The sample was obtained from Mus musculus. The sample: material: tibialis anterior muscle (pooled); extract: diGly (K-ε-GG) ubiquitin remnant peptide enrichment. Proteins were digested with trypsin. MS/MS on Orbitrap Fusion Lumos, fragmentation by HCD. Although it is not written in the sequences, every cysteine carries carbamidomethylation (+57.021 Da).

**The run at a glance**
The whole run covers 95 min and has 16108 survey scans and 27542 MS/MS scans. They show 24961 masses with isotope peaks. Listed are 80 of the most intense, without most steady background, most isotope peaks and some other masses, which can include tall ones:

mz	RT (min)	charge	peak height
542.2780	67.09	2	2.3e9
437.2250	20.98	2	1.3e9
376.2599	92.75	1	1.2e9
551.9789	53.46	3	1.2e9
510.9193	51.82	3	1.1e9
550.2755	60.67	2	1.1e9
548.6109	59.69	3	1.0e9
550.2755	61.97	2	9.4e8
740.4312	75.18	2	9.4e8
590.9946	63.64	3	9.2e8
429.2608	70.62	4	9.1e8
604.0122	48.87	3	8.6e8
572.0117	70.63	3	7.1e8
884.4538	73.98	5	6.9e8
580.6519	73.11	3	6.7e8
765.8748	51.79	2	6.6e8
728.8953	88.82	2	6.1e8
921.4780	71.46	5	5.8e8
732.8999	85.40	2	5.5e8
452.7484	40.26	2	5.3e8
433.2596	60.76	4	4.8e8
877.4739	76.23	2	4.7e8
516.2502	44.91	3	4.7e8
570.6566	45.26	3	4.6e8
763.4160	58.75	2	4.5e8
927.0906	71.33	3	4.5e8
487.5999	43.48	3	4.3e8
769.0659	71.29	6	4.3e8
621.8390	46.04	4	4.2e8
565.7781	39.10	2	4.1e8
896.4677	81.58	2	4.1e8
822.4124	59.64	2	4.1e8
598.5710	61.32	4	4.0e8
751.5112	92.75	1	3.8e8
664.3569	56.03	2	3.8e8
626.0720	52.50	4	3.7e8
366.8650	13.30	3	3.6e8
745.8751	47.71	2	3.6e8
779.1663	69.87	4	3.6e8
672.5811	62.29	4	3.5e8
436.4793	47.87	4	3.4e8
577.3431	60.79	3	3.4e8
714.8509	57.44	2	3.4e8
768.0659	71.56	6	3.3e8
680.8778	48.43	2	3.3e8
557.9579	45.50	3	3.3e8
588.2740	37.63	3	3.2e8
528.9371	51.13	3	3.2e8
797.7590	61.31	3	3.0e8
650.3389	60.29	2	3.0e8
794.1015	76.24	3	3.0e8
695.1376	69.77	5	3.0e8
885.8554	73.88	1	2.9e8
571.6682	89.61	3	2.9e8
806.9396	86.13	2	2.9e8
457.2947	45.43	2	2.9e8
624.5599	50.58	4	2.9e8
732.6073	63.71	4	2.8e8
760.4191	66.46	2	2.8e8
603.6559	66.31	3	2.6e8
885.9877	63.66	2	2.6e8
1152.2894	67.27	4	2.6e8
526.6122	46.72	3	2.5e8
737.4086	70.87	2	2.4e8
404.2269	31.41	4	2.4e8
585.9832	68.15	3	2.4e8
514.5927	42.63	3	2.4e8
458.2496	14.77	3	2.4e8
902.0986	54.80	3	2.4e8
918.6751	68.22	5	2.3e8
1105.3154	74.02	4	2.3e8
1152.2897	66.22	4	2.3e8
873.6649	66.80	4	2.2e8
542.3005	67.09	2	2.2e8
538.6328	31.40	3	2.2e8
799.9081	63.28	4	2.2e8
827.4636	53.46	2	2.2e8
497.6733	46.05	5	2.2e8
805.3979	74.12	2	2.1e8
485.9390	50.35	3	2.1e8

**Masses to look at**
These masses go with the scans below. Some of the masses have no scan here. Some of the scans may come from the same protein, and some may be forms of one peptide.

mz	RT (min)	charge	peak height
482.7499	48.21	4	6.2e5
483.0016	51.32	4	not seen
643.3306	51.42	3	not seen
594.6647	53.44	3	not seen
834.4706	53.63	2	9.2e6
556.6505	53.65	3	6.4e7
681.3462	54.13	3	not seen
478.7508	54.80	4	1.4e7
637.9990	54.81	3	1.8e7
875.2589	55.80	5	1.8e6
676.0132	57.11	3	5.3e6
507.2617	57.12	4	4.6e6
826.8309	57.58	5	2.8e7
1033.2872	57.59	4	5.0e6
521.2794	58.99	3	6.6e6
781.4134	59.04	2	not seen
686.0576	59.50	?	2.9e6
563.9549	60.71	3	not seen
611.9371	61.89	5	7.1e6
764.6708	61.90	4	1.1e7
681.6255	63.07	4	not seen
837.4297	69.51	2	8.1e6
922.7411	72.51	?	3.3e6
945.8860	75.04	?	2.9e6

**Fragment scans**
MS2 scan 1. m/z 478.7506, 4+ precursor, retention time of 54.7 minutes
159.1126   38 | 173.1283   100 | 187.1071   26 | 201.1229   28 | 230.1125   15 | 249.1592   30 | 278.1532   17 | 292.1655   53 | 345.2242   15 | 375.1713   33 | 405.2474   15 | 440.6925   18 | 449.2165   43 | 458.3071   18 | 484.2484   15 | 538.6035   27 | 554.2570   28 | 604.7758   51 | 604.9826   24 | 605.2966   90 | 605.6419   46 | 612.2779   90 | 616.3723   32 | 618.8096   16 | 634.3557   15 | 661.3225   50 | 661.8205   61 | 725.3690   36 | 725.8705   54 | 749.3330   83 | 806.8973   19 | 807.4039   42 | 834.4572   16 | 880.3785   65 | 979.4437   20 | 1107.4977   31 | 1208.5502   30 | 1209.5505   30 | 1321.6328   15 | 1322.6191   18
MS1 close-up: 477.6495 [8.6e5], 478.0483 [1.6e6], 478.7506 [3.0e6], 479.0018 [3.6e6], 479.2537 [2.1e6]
Sequences that fit:
1. VSIYKLTGAVMHYGNMK [0.99]
Source protein: Myosin-1 (Myh1, Q5SX40) (or a close relative)
Fragment assignments: 159.1126 -> a2; 173.1283 -> internal SI-CO; 187.1071 -> b2; 201.1229 -> internal SI; 230.1125 -> internal TGA; 278.1532 -> y2; 292.1655 -> internal YK; 375.1713 -> y6^2; 405.2474 -> internal IYK; 440.6925 -> y7^2; 449.2165 -> y4; 554.2570 -> y10^2; 604.7758 -> y11^2; 604.9826 -> y16^3; 612.2779 -> y5; 661.3225 -> y12^2; 661.8205 -> y12^2 isotope; 725.3690 -> y13^2; 725.8705 -> y13^2 isotope; 749.3330 -> y6; 806.8973 -> y14^2; 880.3785 -> y7; 979.4437 -> y8; 1107.4977 -> y10; 1208.5502 -> y11; 1209.5505 -> y11 isotope; 1321.6328 -> y12

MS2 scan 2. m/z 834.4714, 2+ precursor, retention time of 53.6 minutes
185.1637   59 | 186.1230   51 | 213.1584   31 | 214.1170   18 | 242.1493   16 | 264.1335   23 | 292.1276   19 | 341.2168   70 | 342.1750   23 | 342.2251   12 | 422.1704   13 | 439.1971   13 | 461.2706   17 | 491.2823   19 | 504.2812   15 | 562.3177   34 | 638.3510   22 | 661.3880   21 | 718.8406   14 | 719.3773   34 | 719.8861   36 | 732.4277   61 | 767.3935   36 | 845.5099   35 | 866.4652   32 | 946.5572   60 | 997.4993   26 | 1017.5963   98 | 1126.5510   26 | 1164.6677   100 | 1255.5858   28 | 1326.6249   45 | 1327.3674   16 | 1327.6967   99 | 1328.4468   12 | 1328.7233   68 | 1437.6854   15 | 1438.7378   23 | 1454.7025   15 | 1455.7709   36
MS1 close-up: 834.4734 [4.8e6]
Sequences that fit:
1. VIQYFATIAVTGEKK [0.99]
Source protein: Myosin-1 (Myh1, Q5SX40)
Fragment assignments: 185.1637 -> a2; 213.1584 -> b2; 242.1493 -> internal IQ; 264.1335 -> internal QY-CO; 292.1276 -> internal QY; 341.2168 -> b3; 439.1971 -> internal QYF; 461.2706 -> y4; 504.2812 -> b4; 562.3177 -> y5; 661.3880 -> y6; 719.3773 -> y13-H2O^2; 719.8861 -> y13-NH3^2; 732.4277 -> y7; 845.5099 -> y8; 946.5572 -> y9; 1017.5963 -> y10; 1164.6677 -> y11; 1438.7378 -> y13-NH3; 1455.7709 -> y13

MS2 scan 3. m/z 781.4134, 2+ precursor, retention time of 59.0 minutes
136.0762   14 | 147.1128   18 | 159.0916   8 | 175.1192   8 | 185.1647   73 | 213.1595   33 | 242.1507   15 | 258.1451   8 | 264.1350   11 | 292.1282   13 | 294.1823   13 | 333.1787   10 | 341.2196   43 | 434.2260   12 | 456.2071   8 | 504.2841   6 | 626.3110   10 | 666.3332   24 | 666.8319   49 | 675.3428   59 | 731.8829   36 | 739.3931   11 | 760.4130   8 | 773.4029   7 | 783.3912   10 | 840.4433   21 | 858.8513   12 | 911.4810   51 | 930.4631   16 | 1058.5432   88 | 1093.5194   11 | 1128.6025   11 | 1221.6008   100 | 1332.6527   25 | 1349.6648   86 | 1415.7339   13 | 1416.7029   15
Sequences that fit: none found

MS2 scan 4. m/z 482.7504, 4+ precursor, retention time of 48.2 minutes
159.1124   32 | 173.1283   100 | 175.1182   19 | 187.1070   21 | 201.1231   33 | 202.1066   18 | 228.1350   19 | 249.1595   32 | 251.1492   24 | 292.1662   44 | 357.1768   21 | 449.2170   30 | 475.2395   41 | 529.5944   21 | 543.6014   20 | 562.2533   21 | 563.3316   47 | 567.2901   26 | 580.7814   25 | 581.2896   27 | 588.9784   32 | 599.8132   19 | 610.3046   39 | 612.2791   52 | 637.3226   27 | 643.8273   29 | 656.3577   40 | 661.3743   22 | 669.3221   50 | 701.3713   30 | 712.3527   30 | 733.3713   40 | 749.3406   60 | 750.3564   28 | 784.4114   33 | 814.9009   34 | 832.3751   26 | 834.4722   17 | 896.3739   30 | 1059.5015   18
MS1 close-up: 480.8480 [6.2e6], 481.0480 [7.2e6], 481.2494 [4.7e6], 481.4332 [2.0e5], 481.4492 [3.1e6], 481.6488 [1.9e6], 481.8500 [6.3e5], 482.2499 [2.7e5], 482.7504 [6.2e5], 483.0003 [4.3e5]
Relative to scan 1, the neutral mass is about 16.00 Da heavier. Shared peaks include scan 1's b2, y4, y5 and y6. Shifted by that mass, divided by the ion's charge: scan 1's y7 to 896.3739, y10^2 to 562.2533, y12^2 to 669.3221, y13^2 to 733.3713, y14^2 to 814.9009.
Sequences that fit:
1. VSIYKLTGAVM(ox)HYGNMK [0.99]
Source protein: Myosin-1 (Myh1, Q5SX40) (or a close relative)
Fragment assignments: 159.1124 -> a2; 187.1070 -> b2; 228.1350 -> internal GAV; 449.2170 -> y4; 543.6014 -> y14^3; 562.2533 -> y10^2; 581.2896 -> y15^3; 610.3046 -> y16^3; 612.2791 -> y5; 637.3226 -> y12-CH4SO^2; 669.3221 -> y12^2; 701.3713 -> y13-CH4SO^2; 733.3713 -> y13^2; 749.3406 -> y6; 814.9009 -> y14^2; 832.3751 -> y7-CH4SO; 896.3739 -> y7; 1059.5015 -> y10-CH4SO

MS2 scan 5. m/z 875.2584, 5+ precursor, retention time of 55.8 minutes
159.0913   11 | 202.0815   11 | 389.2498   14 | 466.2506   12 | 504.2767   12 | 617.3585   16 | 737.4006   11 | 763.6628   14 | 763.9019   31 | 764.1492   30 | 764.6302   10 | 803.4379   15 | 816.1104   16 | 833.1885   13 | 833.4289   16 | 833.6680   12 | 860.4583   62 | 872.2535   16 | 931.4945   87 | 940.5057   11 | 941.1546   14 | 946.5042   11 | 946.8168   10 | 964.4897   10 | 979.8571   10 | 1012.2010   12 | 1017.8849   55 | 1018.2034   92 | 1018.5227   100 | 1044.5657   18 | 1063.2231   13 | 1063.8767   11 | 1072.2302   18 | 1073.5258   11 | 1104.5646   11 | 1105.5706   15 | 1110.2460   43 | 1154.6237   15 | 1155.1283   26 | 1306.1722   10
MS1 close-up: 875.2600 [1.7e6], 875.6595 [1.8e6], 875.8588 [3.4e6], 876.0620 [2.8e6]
Sequences that fit:
1. SNNFQKPKPAKGKVEAHFSLVHYAGTVDYNIAGWLDKNK [0.90]
Source protein: Myosin-1 (Myh1, Q5SX40)
Fragment assignments: 159.0913 -> imm(W); 202.0815 -> b2; 389.2498 -> y3; 466.2506 -> y8^2; 504.2767 -> y4; 617.3585 -> y5; 803.4379 -> y6; 860.4583 -> y7; 931.4945 -> y8; 946.5042 -> b26^3; 964.4897 -> y17^2; 1044.5657 -> y9; 1072.2302 -> b29^3; 1073.5258 -> y19-H2O^2; 1110.2460 -> b30^3; 1154.6237 -> b21^2; 1155.1283 -> b21^2 isotope

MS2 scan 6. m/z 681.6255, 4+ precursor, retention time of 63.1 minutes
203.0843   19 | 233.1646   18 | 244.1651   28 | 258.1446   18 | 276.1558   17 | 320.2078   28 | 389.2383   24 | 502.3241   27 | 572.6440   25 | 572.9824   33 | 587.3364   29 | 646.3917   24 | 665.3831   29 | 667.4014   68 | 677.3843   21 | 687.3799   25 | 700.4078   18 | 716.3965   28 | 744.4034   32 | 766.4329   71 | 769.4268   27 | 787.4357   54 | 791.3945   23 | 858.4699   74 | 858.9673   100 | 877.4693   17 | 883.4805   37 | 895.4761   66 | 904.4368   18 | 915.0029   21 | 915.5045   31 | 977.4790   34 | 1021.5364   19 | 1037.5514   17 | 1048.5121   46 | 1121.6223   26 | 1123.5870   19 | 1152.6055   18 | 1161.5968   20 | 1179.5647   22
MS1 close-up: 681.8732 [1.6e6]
Sequences that fit:
1. FIRIHFGTTGKLASADIETYLLEK [0.90]
Source protein: Myosin-1 (Myh1, Q5SX40) (or a close relative)
Fragment assignments: 233.1646 -> a2; 258.1446 -> y2-H2O; 276.1558 -> y2; 389.2383 -> y3; 502.3241 -> y4; 572.6440 -> b16^3; 572.9824 -> b16^3 isotope; 665.3831 -> y5; 667.4014 -> b5; 677.3843 -> b12-H2O^2; 766.4329 -> y6; 858.4699 -> b16^2; 858.9673 -> b16^2 isotope; 877.4693 -> y7-H2O; 895.4761 -> y7; 915.0029 -> b17^2; 915.5045 -> b17^2 isotope; 1021.5364 -> b19-NH3^2; 1123.5870 -> y9

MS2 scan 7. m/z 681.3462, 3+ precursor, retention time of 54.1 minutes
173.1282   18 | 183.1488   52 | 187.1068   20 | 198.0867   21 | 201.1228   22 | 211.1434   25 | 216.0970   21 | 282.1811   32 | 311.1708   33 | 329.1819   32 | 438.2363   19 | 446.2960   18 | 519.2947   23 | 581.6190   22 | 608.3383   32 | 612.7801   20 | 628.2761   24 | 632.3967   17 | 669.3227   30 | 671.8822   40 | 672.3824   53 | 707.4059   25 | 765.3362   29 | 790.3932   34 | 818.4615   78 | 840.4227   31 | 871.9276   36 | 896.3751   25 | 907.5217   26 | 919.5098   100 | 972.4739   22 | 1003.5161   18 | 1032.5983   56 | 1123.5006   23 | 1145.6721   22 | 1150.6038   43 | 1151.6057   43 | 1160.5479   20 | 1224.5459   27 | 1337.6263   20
Relative to scan 4, the neutral mass is about 114.04 Da heavier. Shared peaks include that scan's b2, y7 and y12^2. Moved by the same mass, divided by the ion's charge: scan 4's y13^2 to 790.3932, y14^2 to 871.9276, y14^3 to 581.6190.
Sequences that fit:
1. VSIYK(gg)LTGAVMHYGNM(ox)K [0.99]
Source protein: Myosin-1 (Myh1, Q5SX40) (or a close relative)
Fragment assignments: 187.1068 -> b2; 282.1811 -> b3-H2O; 329.1819 -> internal TGAV; 519.2947 -> internal IYK(gg); 581.6190 -> y14^3; 612.7801 -> y11^2; 628.2761 -> y5; 669.3227 -> y12^2; 765.3362 -> y6; 790.3932 -> y13^2; 818.4615 -> b6; 871.9276 -> y14^2; 896.3751 -> y7; 919.5098 -> b7; 1123.5006 -> y10; 1160.5479 -> y11-CH4SO; 1224.5459 -> y11; 1337.6263 -> y12

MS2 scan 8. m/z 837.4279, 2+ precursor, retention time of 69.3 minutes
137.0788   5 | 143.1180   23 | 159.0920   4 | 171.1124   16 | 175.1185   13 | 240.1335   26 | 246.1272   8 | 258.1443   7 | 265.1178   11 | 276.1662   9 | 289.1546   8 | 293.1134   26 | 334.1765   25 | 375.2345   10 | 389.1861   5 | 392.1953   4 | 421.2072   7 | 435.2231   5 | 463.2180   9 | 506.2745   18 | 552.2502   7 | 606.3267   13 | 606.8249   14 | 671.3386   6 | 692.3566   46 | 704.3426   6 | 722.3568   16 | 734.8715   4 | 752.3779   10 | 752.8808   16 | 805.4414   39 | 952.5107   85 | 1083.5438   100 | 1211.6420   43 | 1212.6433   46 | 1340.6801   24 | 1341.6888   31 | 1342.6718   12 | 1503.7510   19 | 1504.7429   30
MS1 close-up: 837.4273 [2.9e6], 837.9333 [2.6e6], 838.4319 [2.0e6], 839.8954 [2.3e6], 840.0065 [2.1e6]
Sequences that fit:
1. AVYEKMFLWMVTR [0.99]
Source protein: Myosin-1 (Myh1, Q5SX40) (or a close relative)
Fragment assignments: 143.1180 -> a2; 159.0920 -> imm(W); 171.1124 -> b2; 175.1185 -> y1; 240.1335 -> internal EK-H2O; 258.1443 -> internal EK; 265.1178 -> internal YE-CO; 276.1662 -> y2; 293.1134 -> internal YE; 334.1765 -> b3; 375.2345 -> y3; 389.1861 -> internal EKM; 421.2072 -> internal YEK; 435.2231 -> a4; 463.2180 -> b4; 506.2745 -> y4; 552.2502 -> internal YEKM; 606.3267 -> y9^2; 606.8249 -> y9^2 isotope; 692.3566 -> y5; 704.3426 -> b6-H2O; 722.3568 -> b6; 752.3779 -> y11^2; 752.8808 -> y11^2 isotope; 805.4414 -> y6; 952.5107 -> y7; 1083.5438 -> y8; 1211.6420 -> y9; 1212.6433 -> y9 isotope; 1340.6801 -> y10; 1341.6888 -> y10 isotope; 1503.7510 -> y11; 1504.7429 -> y11 isotope

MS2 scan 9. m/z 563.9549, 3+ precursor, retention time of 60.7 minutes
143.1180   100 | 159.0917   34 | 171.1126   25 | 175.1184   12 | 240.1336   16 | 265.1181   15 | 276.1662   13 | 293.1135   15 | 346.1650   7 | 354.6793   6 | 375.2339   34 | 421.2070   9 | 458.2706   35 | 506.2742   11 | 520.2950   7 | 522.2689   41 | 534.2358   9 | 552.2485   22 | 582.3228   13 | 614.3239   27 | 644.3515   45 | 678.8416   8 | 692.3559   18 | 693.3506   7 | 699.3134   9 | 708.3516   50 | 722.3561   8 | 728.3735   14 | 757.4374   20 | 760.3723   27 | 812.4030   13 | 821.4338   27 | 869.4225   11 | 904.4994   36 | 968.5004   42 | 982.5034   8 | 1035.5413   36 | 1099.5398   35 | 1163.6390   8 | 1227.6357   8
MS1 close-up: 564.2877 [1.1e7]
Relative to scan 8, this peptide measures about 16.00 Da heavier. Recurring here: that scan's b2, b6, y1, y2 and y3. Moved by the same mass: scan 8's y4 to 522.2689, y5 to 708.3516, y6 to 821.4338, y7 to 968.5004, y8 to 1099.5398.
Sequences that fit:
1. AVYEKMFLWM(ox)VTR [0.99]
Source protein: Myosin-1 (Myh1, Q5SX40) (or a close relative)
Fragment assignments: 143.1180 -> a2; 159.0917 -> imm(W); 171.1126 -> b2; 175.1184 -> y1; 265.1181 -> internal YE-CO; 276.1662 -> y2; 293.1135 -> internal YE; 346.1650 -> y5-NH3^2; 354.6793 -> y5^2; 375.2339 -> y3; 421.2070 -> internal YEK; 458.2706 -> y4-CH4SO; 520.2950 -> internal KMFL; 522.2689 -> y4; 534.2358 -> internal WM(ox)VT; 552.2485 -> internal YEKM; 582.3228 -> y9-CH4SO^2; 614.3239 -> y9^2; 644.3515 -> y5-CH4SO; 678.8416 -> y10^2; 708.3516 -> y5; 722.3561 -> b6; 728.3735 -> y11-CH4SO^2; 757.4374 -> y6-CH4SO; 760.3723 -> y11^2; 821.4338 -> y6; 869.4225 -> b7; 904.4994 -> y7-CH4SO; 968.5004 -> y7; 982.5034 -> b8; 1035.5413 -> y8-CH4SO; 1099.5398 -> y8; 1163.6390 -> y9-CH4SO; 1227.6357 -> y9

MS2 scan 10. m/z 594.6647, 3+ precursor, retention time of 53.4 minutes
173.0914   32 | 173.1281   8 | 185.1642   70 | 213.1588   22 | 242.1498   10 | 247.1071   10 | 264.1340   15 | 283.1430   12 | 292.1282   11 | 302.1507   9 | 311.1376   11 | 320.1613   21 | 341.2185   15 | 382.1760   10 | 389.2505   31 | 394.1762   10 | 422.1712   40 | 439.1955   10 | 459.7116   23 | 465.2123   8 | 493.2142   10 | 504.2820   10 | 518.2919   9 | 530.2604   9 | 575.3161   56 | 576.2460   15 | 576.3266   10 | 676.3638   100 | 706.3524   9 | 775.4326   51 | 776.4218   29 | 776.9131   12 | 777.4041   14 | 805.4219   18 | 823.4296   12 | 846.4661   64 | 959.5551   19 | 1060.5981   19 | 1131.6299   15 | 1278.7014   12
Relative to scan 2, the neutral mass is about 114.04 Da heavier. Recurring here: scan 2's b2, b3 and b4. Moved by the same mass: scan 2's y4 to 575.3161, y5 to 676.3638, y6 to 775.4326, y7 to 846.4661, y8 to 959.5551.
Sequences that fit:
1. VIQYFATIAVTGEK(gg)K [0.99]
Source protein: Myosin-1 (Myh1, Q5SX40)
Fragment assignments: 173.0914 -> internal AT; 185.1642 -> a2; 213.1588 -> b2; 242.1498 -> internal IQ; 264.1340 -> internal QY-CO; 283.1430 -> internal YF-CO; 292.1282 -> internal QY; 302.1507 -> internal FAT-H2O; 311.1376 -> internal YF; 320.1613 -> internal FAT; 341.2185 -> b3; 382.1760 -> internal YFA; 389.2505 -> y2; 439.1955 -> internal QYF; 504.2820 -> b4; 518.2919 -> y3; 530.2604 -> internal TGEK(gg); 575.3161 -> y4; 676.3638 -> y5; 775.4326 -> y6; 776.4218 -> y13-H2O^2; 776.9131 -> y13-NH3^2; 805.4219 -> b7-H2O; 823.4296 -> b7; 846.4661 -> y7; 959.5551 -> y8; 1060.5981 -> y9; 1131.6299 -> y10; 1278.7014 -> y11

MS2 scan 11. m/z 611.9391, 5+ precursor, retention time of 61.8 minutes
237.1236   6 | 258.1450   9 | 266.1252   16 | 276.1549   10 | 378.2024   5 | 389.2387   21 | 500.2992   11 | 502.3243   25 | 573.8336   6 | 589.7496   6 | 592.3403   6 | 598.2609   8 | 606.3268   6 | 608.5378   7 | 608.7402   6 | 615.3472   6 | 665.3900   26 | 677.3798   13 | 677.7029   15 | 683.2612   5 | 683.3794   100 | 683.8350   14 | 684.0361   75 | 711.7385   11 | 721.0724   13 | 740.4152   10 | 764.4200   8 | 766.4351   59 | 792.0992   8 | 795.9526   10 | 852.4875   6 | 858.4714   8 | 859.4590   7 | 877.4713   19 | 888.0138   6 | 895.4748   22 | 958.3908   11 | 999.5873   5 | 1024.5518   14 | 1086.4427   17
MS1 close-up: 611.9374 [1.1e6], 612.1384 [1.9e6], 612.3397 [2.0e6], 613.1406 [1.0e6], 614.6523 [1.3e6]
Against scan 6, this peptide measures about 332.19 Da heavier. Shared peaks include scan 6's y2, y3, y4, y5, y6 and y7. Shifted by that mass, divided by the ion's charge: that scan's b5 to 999.5873 (b8 here), b16^2 to 1024.5518 (b19^2 here), b16^3 to 683.3794 (b19^3 here).
Sequences that fit:
1. FGKFIRIHFGTTGKLASADIETYLLEK [0.99]
Source protein: Myosin-1 (Myh1, Q5SX40) (or a close relative)
Fragment assignments: 258.1450 -> y2-H2O; 276.1549 -> y2; 378.2024 -> internal TYL; 389.2387 -> y3; 500.2992 -> b8^2; 502.3243 -> y4; 573.8336 -> b9^2; 592.3403 -> b16^3; 608.5378 -> prec-NH3^5; 608.7402 -> prec-NH3^5 isotope; 665.3900 -> y5; 683.3794 -> b19^3; 721.0724 -> b20^3; 766.4351 -> y6; 795.9526 -> b14^2; 852.4875 -> b15^2; 859.4590 -> y23^3; 877.4713 -> y7-H2O; 888.0138 -> b16^2; 895.4748 -> y7; 999.5873 -> b8; 1024.5518 -> b19^2

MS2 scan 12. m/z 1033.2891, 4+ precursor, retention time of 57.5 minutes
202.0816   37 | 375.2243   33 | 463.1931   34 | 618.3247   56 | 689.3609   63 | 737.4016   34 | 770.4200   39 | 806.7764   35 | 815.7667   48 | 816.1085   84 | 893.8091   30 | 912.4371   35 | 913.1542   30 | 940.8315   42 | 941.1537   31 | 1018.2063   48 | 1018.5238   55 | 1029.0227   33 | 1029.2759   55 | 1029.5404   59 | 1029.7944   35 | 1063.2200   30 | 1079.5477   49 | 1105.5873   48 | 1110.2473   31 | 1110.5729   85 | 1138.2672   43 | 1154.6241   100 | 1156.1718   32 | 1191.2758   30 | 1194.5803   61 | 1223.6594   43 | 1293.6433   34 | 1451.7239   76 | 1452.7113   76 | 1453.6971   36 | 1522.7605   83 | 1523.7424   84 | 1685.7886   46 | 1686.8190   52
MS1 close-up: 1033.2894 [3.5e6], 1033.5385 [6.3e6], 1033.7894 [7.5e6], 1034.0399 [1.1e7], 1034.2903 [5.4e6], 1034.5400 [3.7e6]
Compared with scan 5, the neutral mass is about 242.13 Da lighter. Recurring here: that scan's b2, b21^2 and b30^3. Shifted by that mass: that scan's y5 to 375.2243 (y3 here), y7 to 618.3247 (y5 here), y8 to 689.3609 (y6 here).
Sequences that fit:
1. SNNFQKPKPAKGKVEAHFSLVHYAGTVDYNIAGWLDK [0.90]
Source protein: Myosin-1 (Myh1, Q5SX40)
Fragment assignments: 202.0816 -> b2; 375.2243 -> y3; 463.1931 -> b4; 618.3247 -> y5; 689.3609 -> y6; 815.7667 -> b22^3; 816.1085 -> b22^3 isotope; 893.8091 -> b24^3; 1029.0227 -> prec-NH3^4; 1029.2759 -> prec-NH3^4 isotope; 1079.5477 -> y9; 1105.5873 -> y30^3; 1110.2473 -> b30^3; 1110.5729 -> b30^3 isotope; 1154.6241 -> b21^2; 1194.5803 -> y10; 1223.6594 -> b11-NH3; 1293.6433 -> y11; 1451.7239 -> y13; 1522.7605 -> y14; 1685.7886 -> y15

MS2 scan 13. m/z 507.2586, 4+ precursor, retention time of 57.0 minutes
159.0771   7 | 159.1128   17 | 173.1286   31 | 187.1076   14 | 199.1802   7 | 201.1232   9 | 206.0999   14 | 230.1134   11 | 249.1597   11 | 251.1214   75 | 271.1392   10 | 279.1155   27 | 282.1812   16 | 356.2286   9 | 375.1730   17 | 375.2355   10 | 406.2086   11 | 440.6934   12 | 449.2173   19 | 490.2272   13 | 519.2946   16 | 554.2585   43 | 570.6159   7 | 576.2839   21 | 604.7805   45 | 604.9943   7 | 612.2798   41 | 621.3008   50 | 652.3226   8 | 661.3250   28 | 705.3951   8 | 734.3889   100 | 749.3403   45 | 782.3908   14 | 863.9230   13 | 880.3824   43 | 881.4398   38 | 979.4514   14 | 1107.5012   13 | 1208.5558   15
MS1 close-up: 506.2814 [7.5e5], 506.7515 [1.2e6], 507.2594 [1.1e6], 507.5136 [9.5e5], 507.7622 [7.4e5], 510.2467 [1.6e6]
Compared with scan 7, this peptide measures about 16.01 Da lighter. Shared peaks include scan 7's b2. Shifted by that mass: that scan's y5 to 612.2798, y6 to 749.3403, y7 to 880.3824, y10 to 1107.5012, y11 to 1208.5558.
Sequences that fit:
1. VSIYK(gg)LTGAVMHYGNMK [0.90]
Source protein: Myosin-1 (Myh1, Q5SX40) (or a close relative)
Fragment assignments: 159.0771 -> internal TG; 159.1128 -> a2; 173.1286 -> internal SI-CO; 187.1076 -> b2; 201.1232 -> internal SI; 230.1134 -> internal TGA; 282.1812 -> b3-H2O; 356.2286 -> internal K(gg)L; 375.1730 -> y6^2; 406.2086 -> internal YK(gg); 440.6934 -> y7^2; 449.2173 -> y4; 490.2272 -> y8^2; 519.2946 -> internal IYK(gg); 554.2585 -> y10^2; 576.2839 -> y14^3; 604.7805 -> y11^2; 612.2798 -> y5; 652.3226 -> y12-H2O^2; 661.3250 -> y12^2; 705.3951 -> b5; 749.3403 -> y6; 782.3908 -> y13^2; 863.9230 -> y14^2; 880.3824 -> y7; 979.4514 -> y8; 1107.5012 -> y10; 1208.5558 -> y11

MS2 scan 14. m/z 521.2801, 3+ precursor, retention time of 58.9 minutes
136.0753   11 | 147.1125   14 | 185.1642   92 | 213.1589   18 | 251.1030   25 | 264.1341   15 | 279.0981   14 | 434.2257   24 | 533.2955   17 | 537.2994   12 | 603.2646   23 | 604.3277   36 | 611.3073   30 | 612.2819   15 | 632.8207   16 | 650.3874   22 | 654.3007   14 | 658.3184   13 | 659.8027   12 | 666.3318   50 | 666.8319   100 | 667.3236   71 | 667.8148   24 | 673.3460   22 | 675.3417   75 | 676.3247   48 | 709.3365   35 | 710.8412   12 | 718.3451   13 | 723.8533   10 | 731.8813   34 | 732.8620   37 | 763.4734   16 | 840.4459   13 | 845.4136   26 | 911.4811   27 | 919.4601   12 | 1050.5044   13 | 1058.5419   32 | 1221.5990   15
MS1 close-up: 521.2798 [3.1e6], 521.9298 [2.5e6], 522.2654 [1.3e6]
Sequences that fit: none found

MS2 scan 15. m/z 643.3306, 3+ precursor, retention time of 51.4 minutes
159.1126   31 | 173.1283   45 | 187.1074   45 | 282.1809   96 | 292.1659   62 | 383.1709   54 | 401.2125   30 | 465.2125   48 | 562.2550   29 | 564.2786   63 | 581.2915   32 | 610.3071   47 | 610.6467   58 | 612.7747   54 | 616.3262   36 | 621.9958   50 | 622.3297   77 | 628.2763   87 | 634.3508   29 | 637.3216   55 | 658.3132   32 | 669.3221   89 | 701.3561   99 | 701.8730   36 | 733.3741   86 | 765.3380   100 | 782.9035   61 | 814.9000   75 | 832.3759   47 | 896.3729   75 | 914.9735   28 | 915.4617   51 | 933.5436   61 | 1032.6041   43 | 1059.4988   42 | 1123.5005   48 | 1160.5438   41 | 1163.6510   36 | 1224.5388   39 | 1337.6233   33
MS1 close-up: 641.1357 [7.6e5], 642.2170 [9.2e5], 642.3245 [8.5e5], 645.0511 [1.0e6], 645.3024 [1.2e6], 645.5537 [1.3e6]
Same neutral mass as scan 4, at another charge, but 3 min later. A modification may sit on another residue here, which would move the fragments between the two sites. The peaks in common include scan 4's b2, y7, y10^2, y12^2, y13^2, y14^2 and y16^3.
Sequences that fit:
1. VSIYKLTGAVMHYGNM(ox)K [0.99]
Source protein: Myosin-1 (Myh1, Q5SX40) (or a close relative)
Fragment assignments: 159.1126 -> a2; 187.1074 -> b2; 282.1809 -> b3-H2O; 292.1659 -> internal YK; 383.1709 -> y6^2; 401.2125 -> y4-CH4SO; 465.2125 -> y4; 562.2550 -> y10^2; 564.2786 -> y5-CH4SO; 610.3071 -> y16^3; 610.6467 -> y16^3 isotope; 612.7747 -> y11^2; 621.9958 -> prec-CH4SO^3; 622.3297 -> prec-CH4SO^3 isotope; 628.2763 -> y5; 637.3216 -> prec-H2O^3; 669.3221 -> y12^2; 733.3741 -> y13^2; 765.3380 -> y6; 782.9035 -> y14-CH4SO^2; 814.9000 -> y14^2; 832.3759 -> y7-CH4SO; 896.3729 -> y7; 933.5436 -> b9; 1032.6041 -> b10; 1059.4988 -> y10-CH4SO; 1123.5005 -> y10; 1160.5438 -> y11-CH4SO; 1163.6510 -> b11; 1224.5388 -> y11; 1337.6233 -> y12

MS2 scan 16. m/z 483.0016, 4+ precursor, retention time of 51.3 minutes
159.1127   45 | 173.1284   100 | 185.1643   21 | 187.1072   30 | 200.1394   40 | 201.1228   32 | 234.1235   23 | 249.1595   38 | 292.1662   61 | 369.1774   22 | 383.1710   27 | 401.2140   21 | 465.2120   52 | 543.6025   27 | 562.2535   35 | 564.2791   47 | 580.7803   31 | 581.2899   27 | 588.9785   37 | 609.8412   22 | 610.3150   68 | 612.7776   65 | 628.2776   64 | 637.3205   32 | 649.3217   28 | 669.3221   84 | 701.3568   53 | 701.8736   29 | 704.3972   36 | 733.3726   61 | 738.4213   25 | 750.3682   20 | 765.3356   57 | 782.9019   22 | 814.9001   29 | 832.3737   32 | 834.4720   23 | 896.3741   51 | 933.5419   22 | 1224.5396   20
Sequences that fit:
1. VSIYKLTGAVMHYGNM(ox)K via the M+1 peak [0.99]
Source protein: Myosin-1 (Myh1, Q5SX40) (or a close relative)
Fragment assignments: 159.1127 -> a2; 173.1284 -> internal SI-CO; 187.1072 -> b2; 201.1228 -> internal SI; 292.1662 -> internal YK; 383.1710 -> y6^2; 401.2140 -> y4-CH4SO; 465.2120 -> y4; 543.6025 -> y14^3; 562.2535 -> y10^2; 564.2791 -> y5-CH4SO; 580.7803 -> y11-CH4SO^2; 581.2899 -> y15^3; 610.3150 -> y16^3; 612.7776 -> y11^2; 628.2776 -> y5; 637.3205 -> y12-CH4SO^2; 669.3221 -> y12^2; 733.3726 -> y13^2; 765.3356 -> y6; 782.9019 -> y14-CH4SO^2; 814.9001 -> y14^2; 832.3737 -> y7-CH4SO; 896.3741 -> y7; 933.5419 -> b9; 1224.5396 -> y11

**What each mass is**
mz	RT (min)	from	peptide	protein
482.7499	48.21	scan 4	VSIYKLTGAVM(ox)HYGNMK	Myh1 (or a close relative)
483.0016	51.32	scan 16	VSIYKLTGAVMHYGNM(ox)K via the M+1 peak	Myh1 (or a close relative)
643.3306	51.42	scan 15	VSIYKLTGAVMHYGNM(ox)K	Myh1 (or a close relative)
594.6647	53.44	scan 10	VIQYFATIAVTGEK(gg)K	Myh1
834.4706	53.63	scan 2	VIQYFATIAVTGEKK	Myh1
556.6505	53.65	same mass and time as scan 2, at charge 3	VIQYFATIAVTGEKK	Myh1
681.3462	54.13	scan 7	VSIYK(gg)LTGAVMHYGNM(ox)K	Myh1 (or a close relative)
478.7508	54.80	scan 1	VSIYKLTGAVMHYGNMK	Myh1 (or a close relative)
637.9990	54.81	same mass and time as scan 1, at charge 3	VSIYKLTGAVMHYGNMK	Myh1 (or a close relative)
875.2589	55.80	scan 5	SNNFQKPKPAKGKVEAHFSLVHYAGTVDYNIAGWLDKNK	Myh1
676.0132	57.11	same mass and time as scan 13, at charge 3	VSIYK(gg)LTGAVMHYGNMK	Myh1 (or a close relative)
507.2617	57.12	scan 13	VSIYK(gg)LTGAVMHYGNMK	Myh1 (or a close relative)
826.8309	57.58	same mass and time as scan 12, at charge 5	SNNFQKPKPAKGKVEAHFSLVHYAGTVDYNIAGWLDK	Myh1
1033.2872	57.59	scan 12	SNNFQKPKPAKGKVEAHFSLVHYAGTVDYNIAGWLDK	Myh1
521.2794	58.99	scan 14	unlabelled	-
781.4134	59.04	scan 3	unlabelled	-
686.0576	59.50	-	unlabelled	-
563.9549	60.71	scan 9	AVYEKMFLWM(ox)VTR	Myh1 (or a close relative)
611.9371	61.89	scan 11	FGKFIRIHFGTTGKLASADIETYLLEK	Myh1 (or a close relative)
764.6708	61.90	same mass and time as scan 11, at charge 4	FGKFIRIHFGTTGKLASADIETYLLEK	Myh1 (or a close relative)
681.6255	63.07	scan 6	FIRIHFGTTGKLASADIETYLLEK	Myh1 (or a close relative)
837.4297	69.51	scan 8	AVYEKMFLWMVTR	Myh1 (or a close relative)
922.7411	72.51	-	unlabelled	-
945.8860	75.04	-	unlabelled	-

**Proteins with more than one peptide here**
- Scans 1, 2, 4, 5, 6, 7, 8, 9, 10, 11, 12, 13, 15 and 16: 7 peptides of Myosin-1 (Myh1, Q5SX40). These scans cover residues 192-206, 247-273, 350-366, 433-445 and 563-601 of its 1942 residues. 4 of the peptides could also come from a close relative.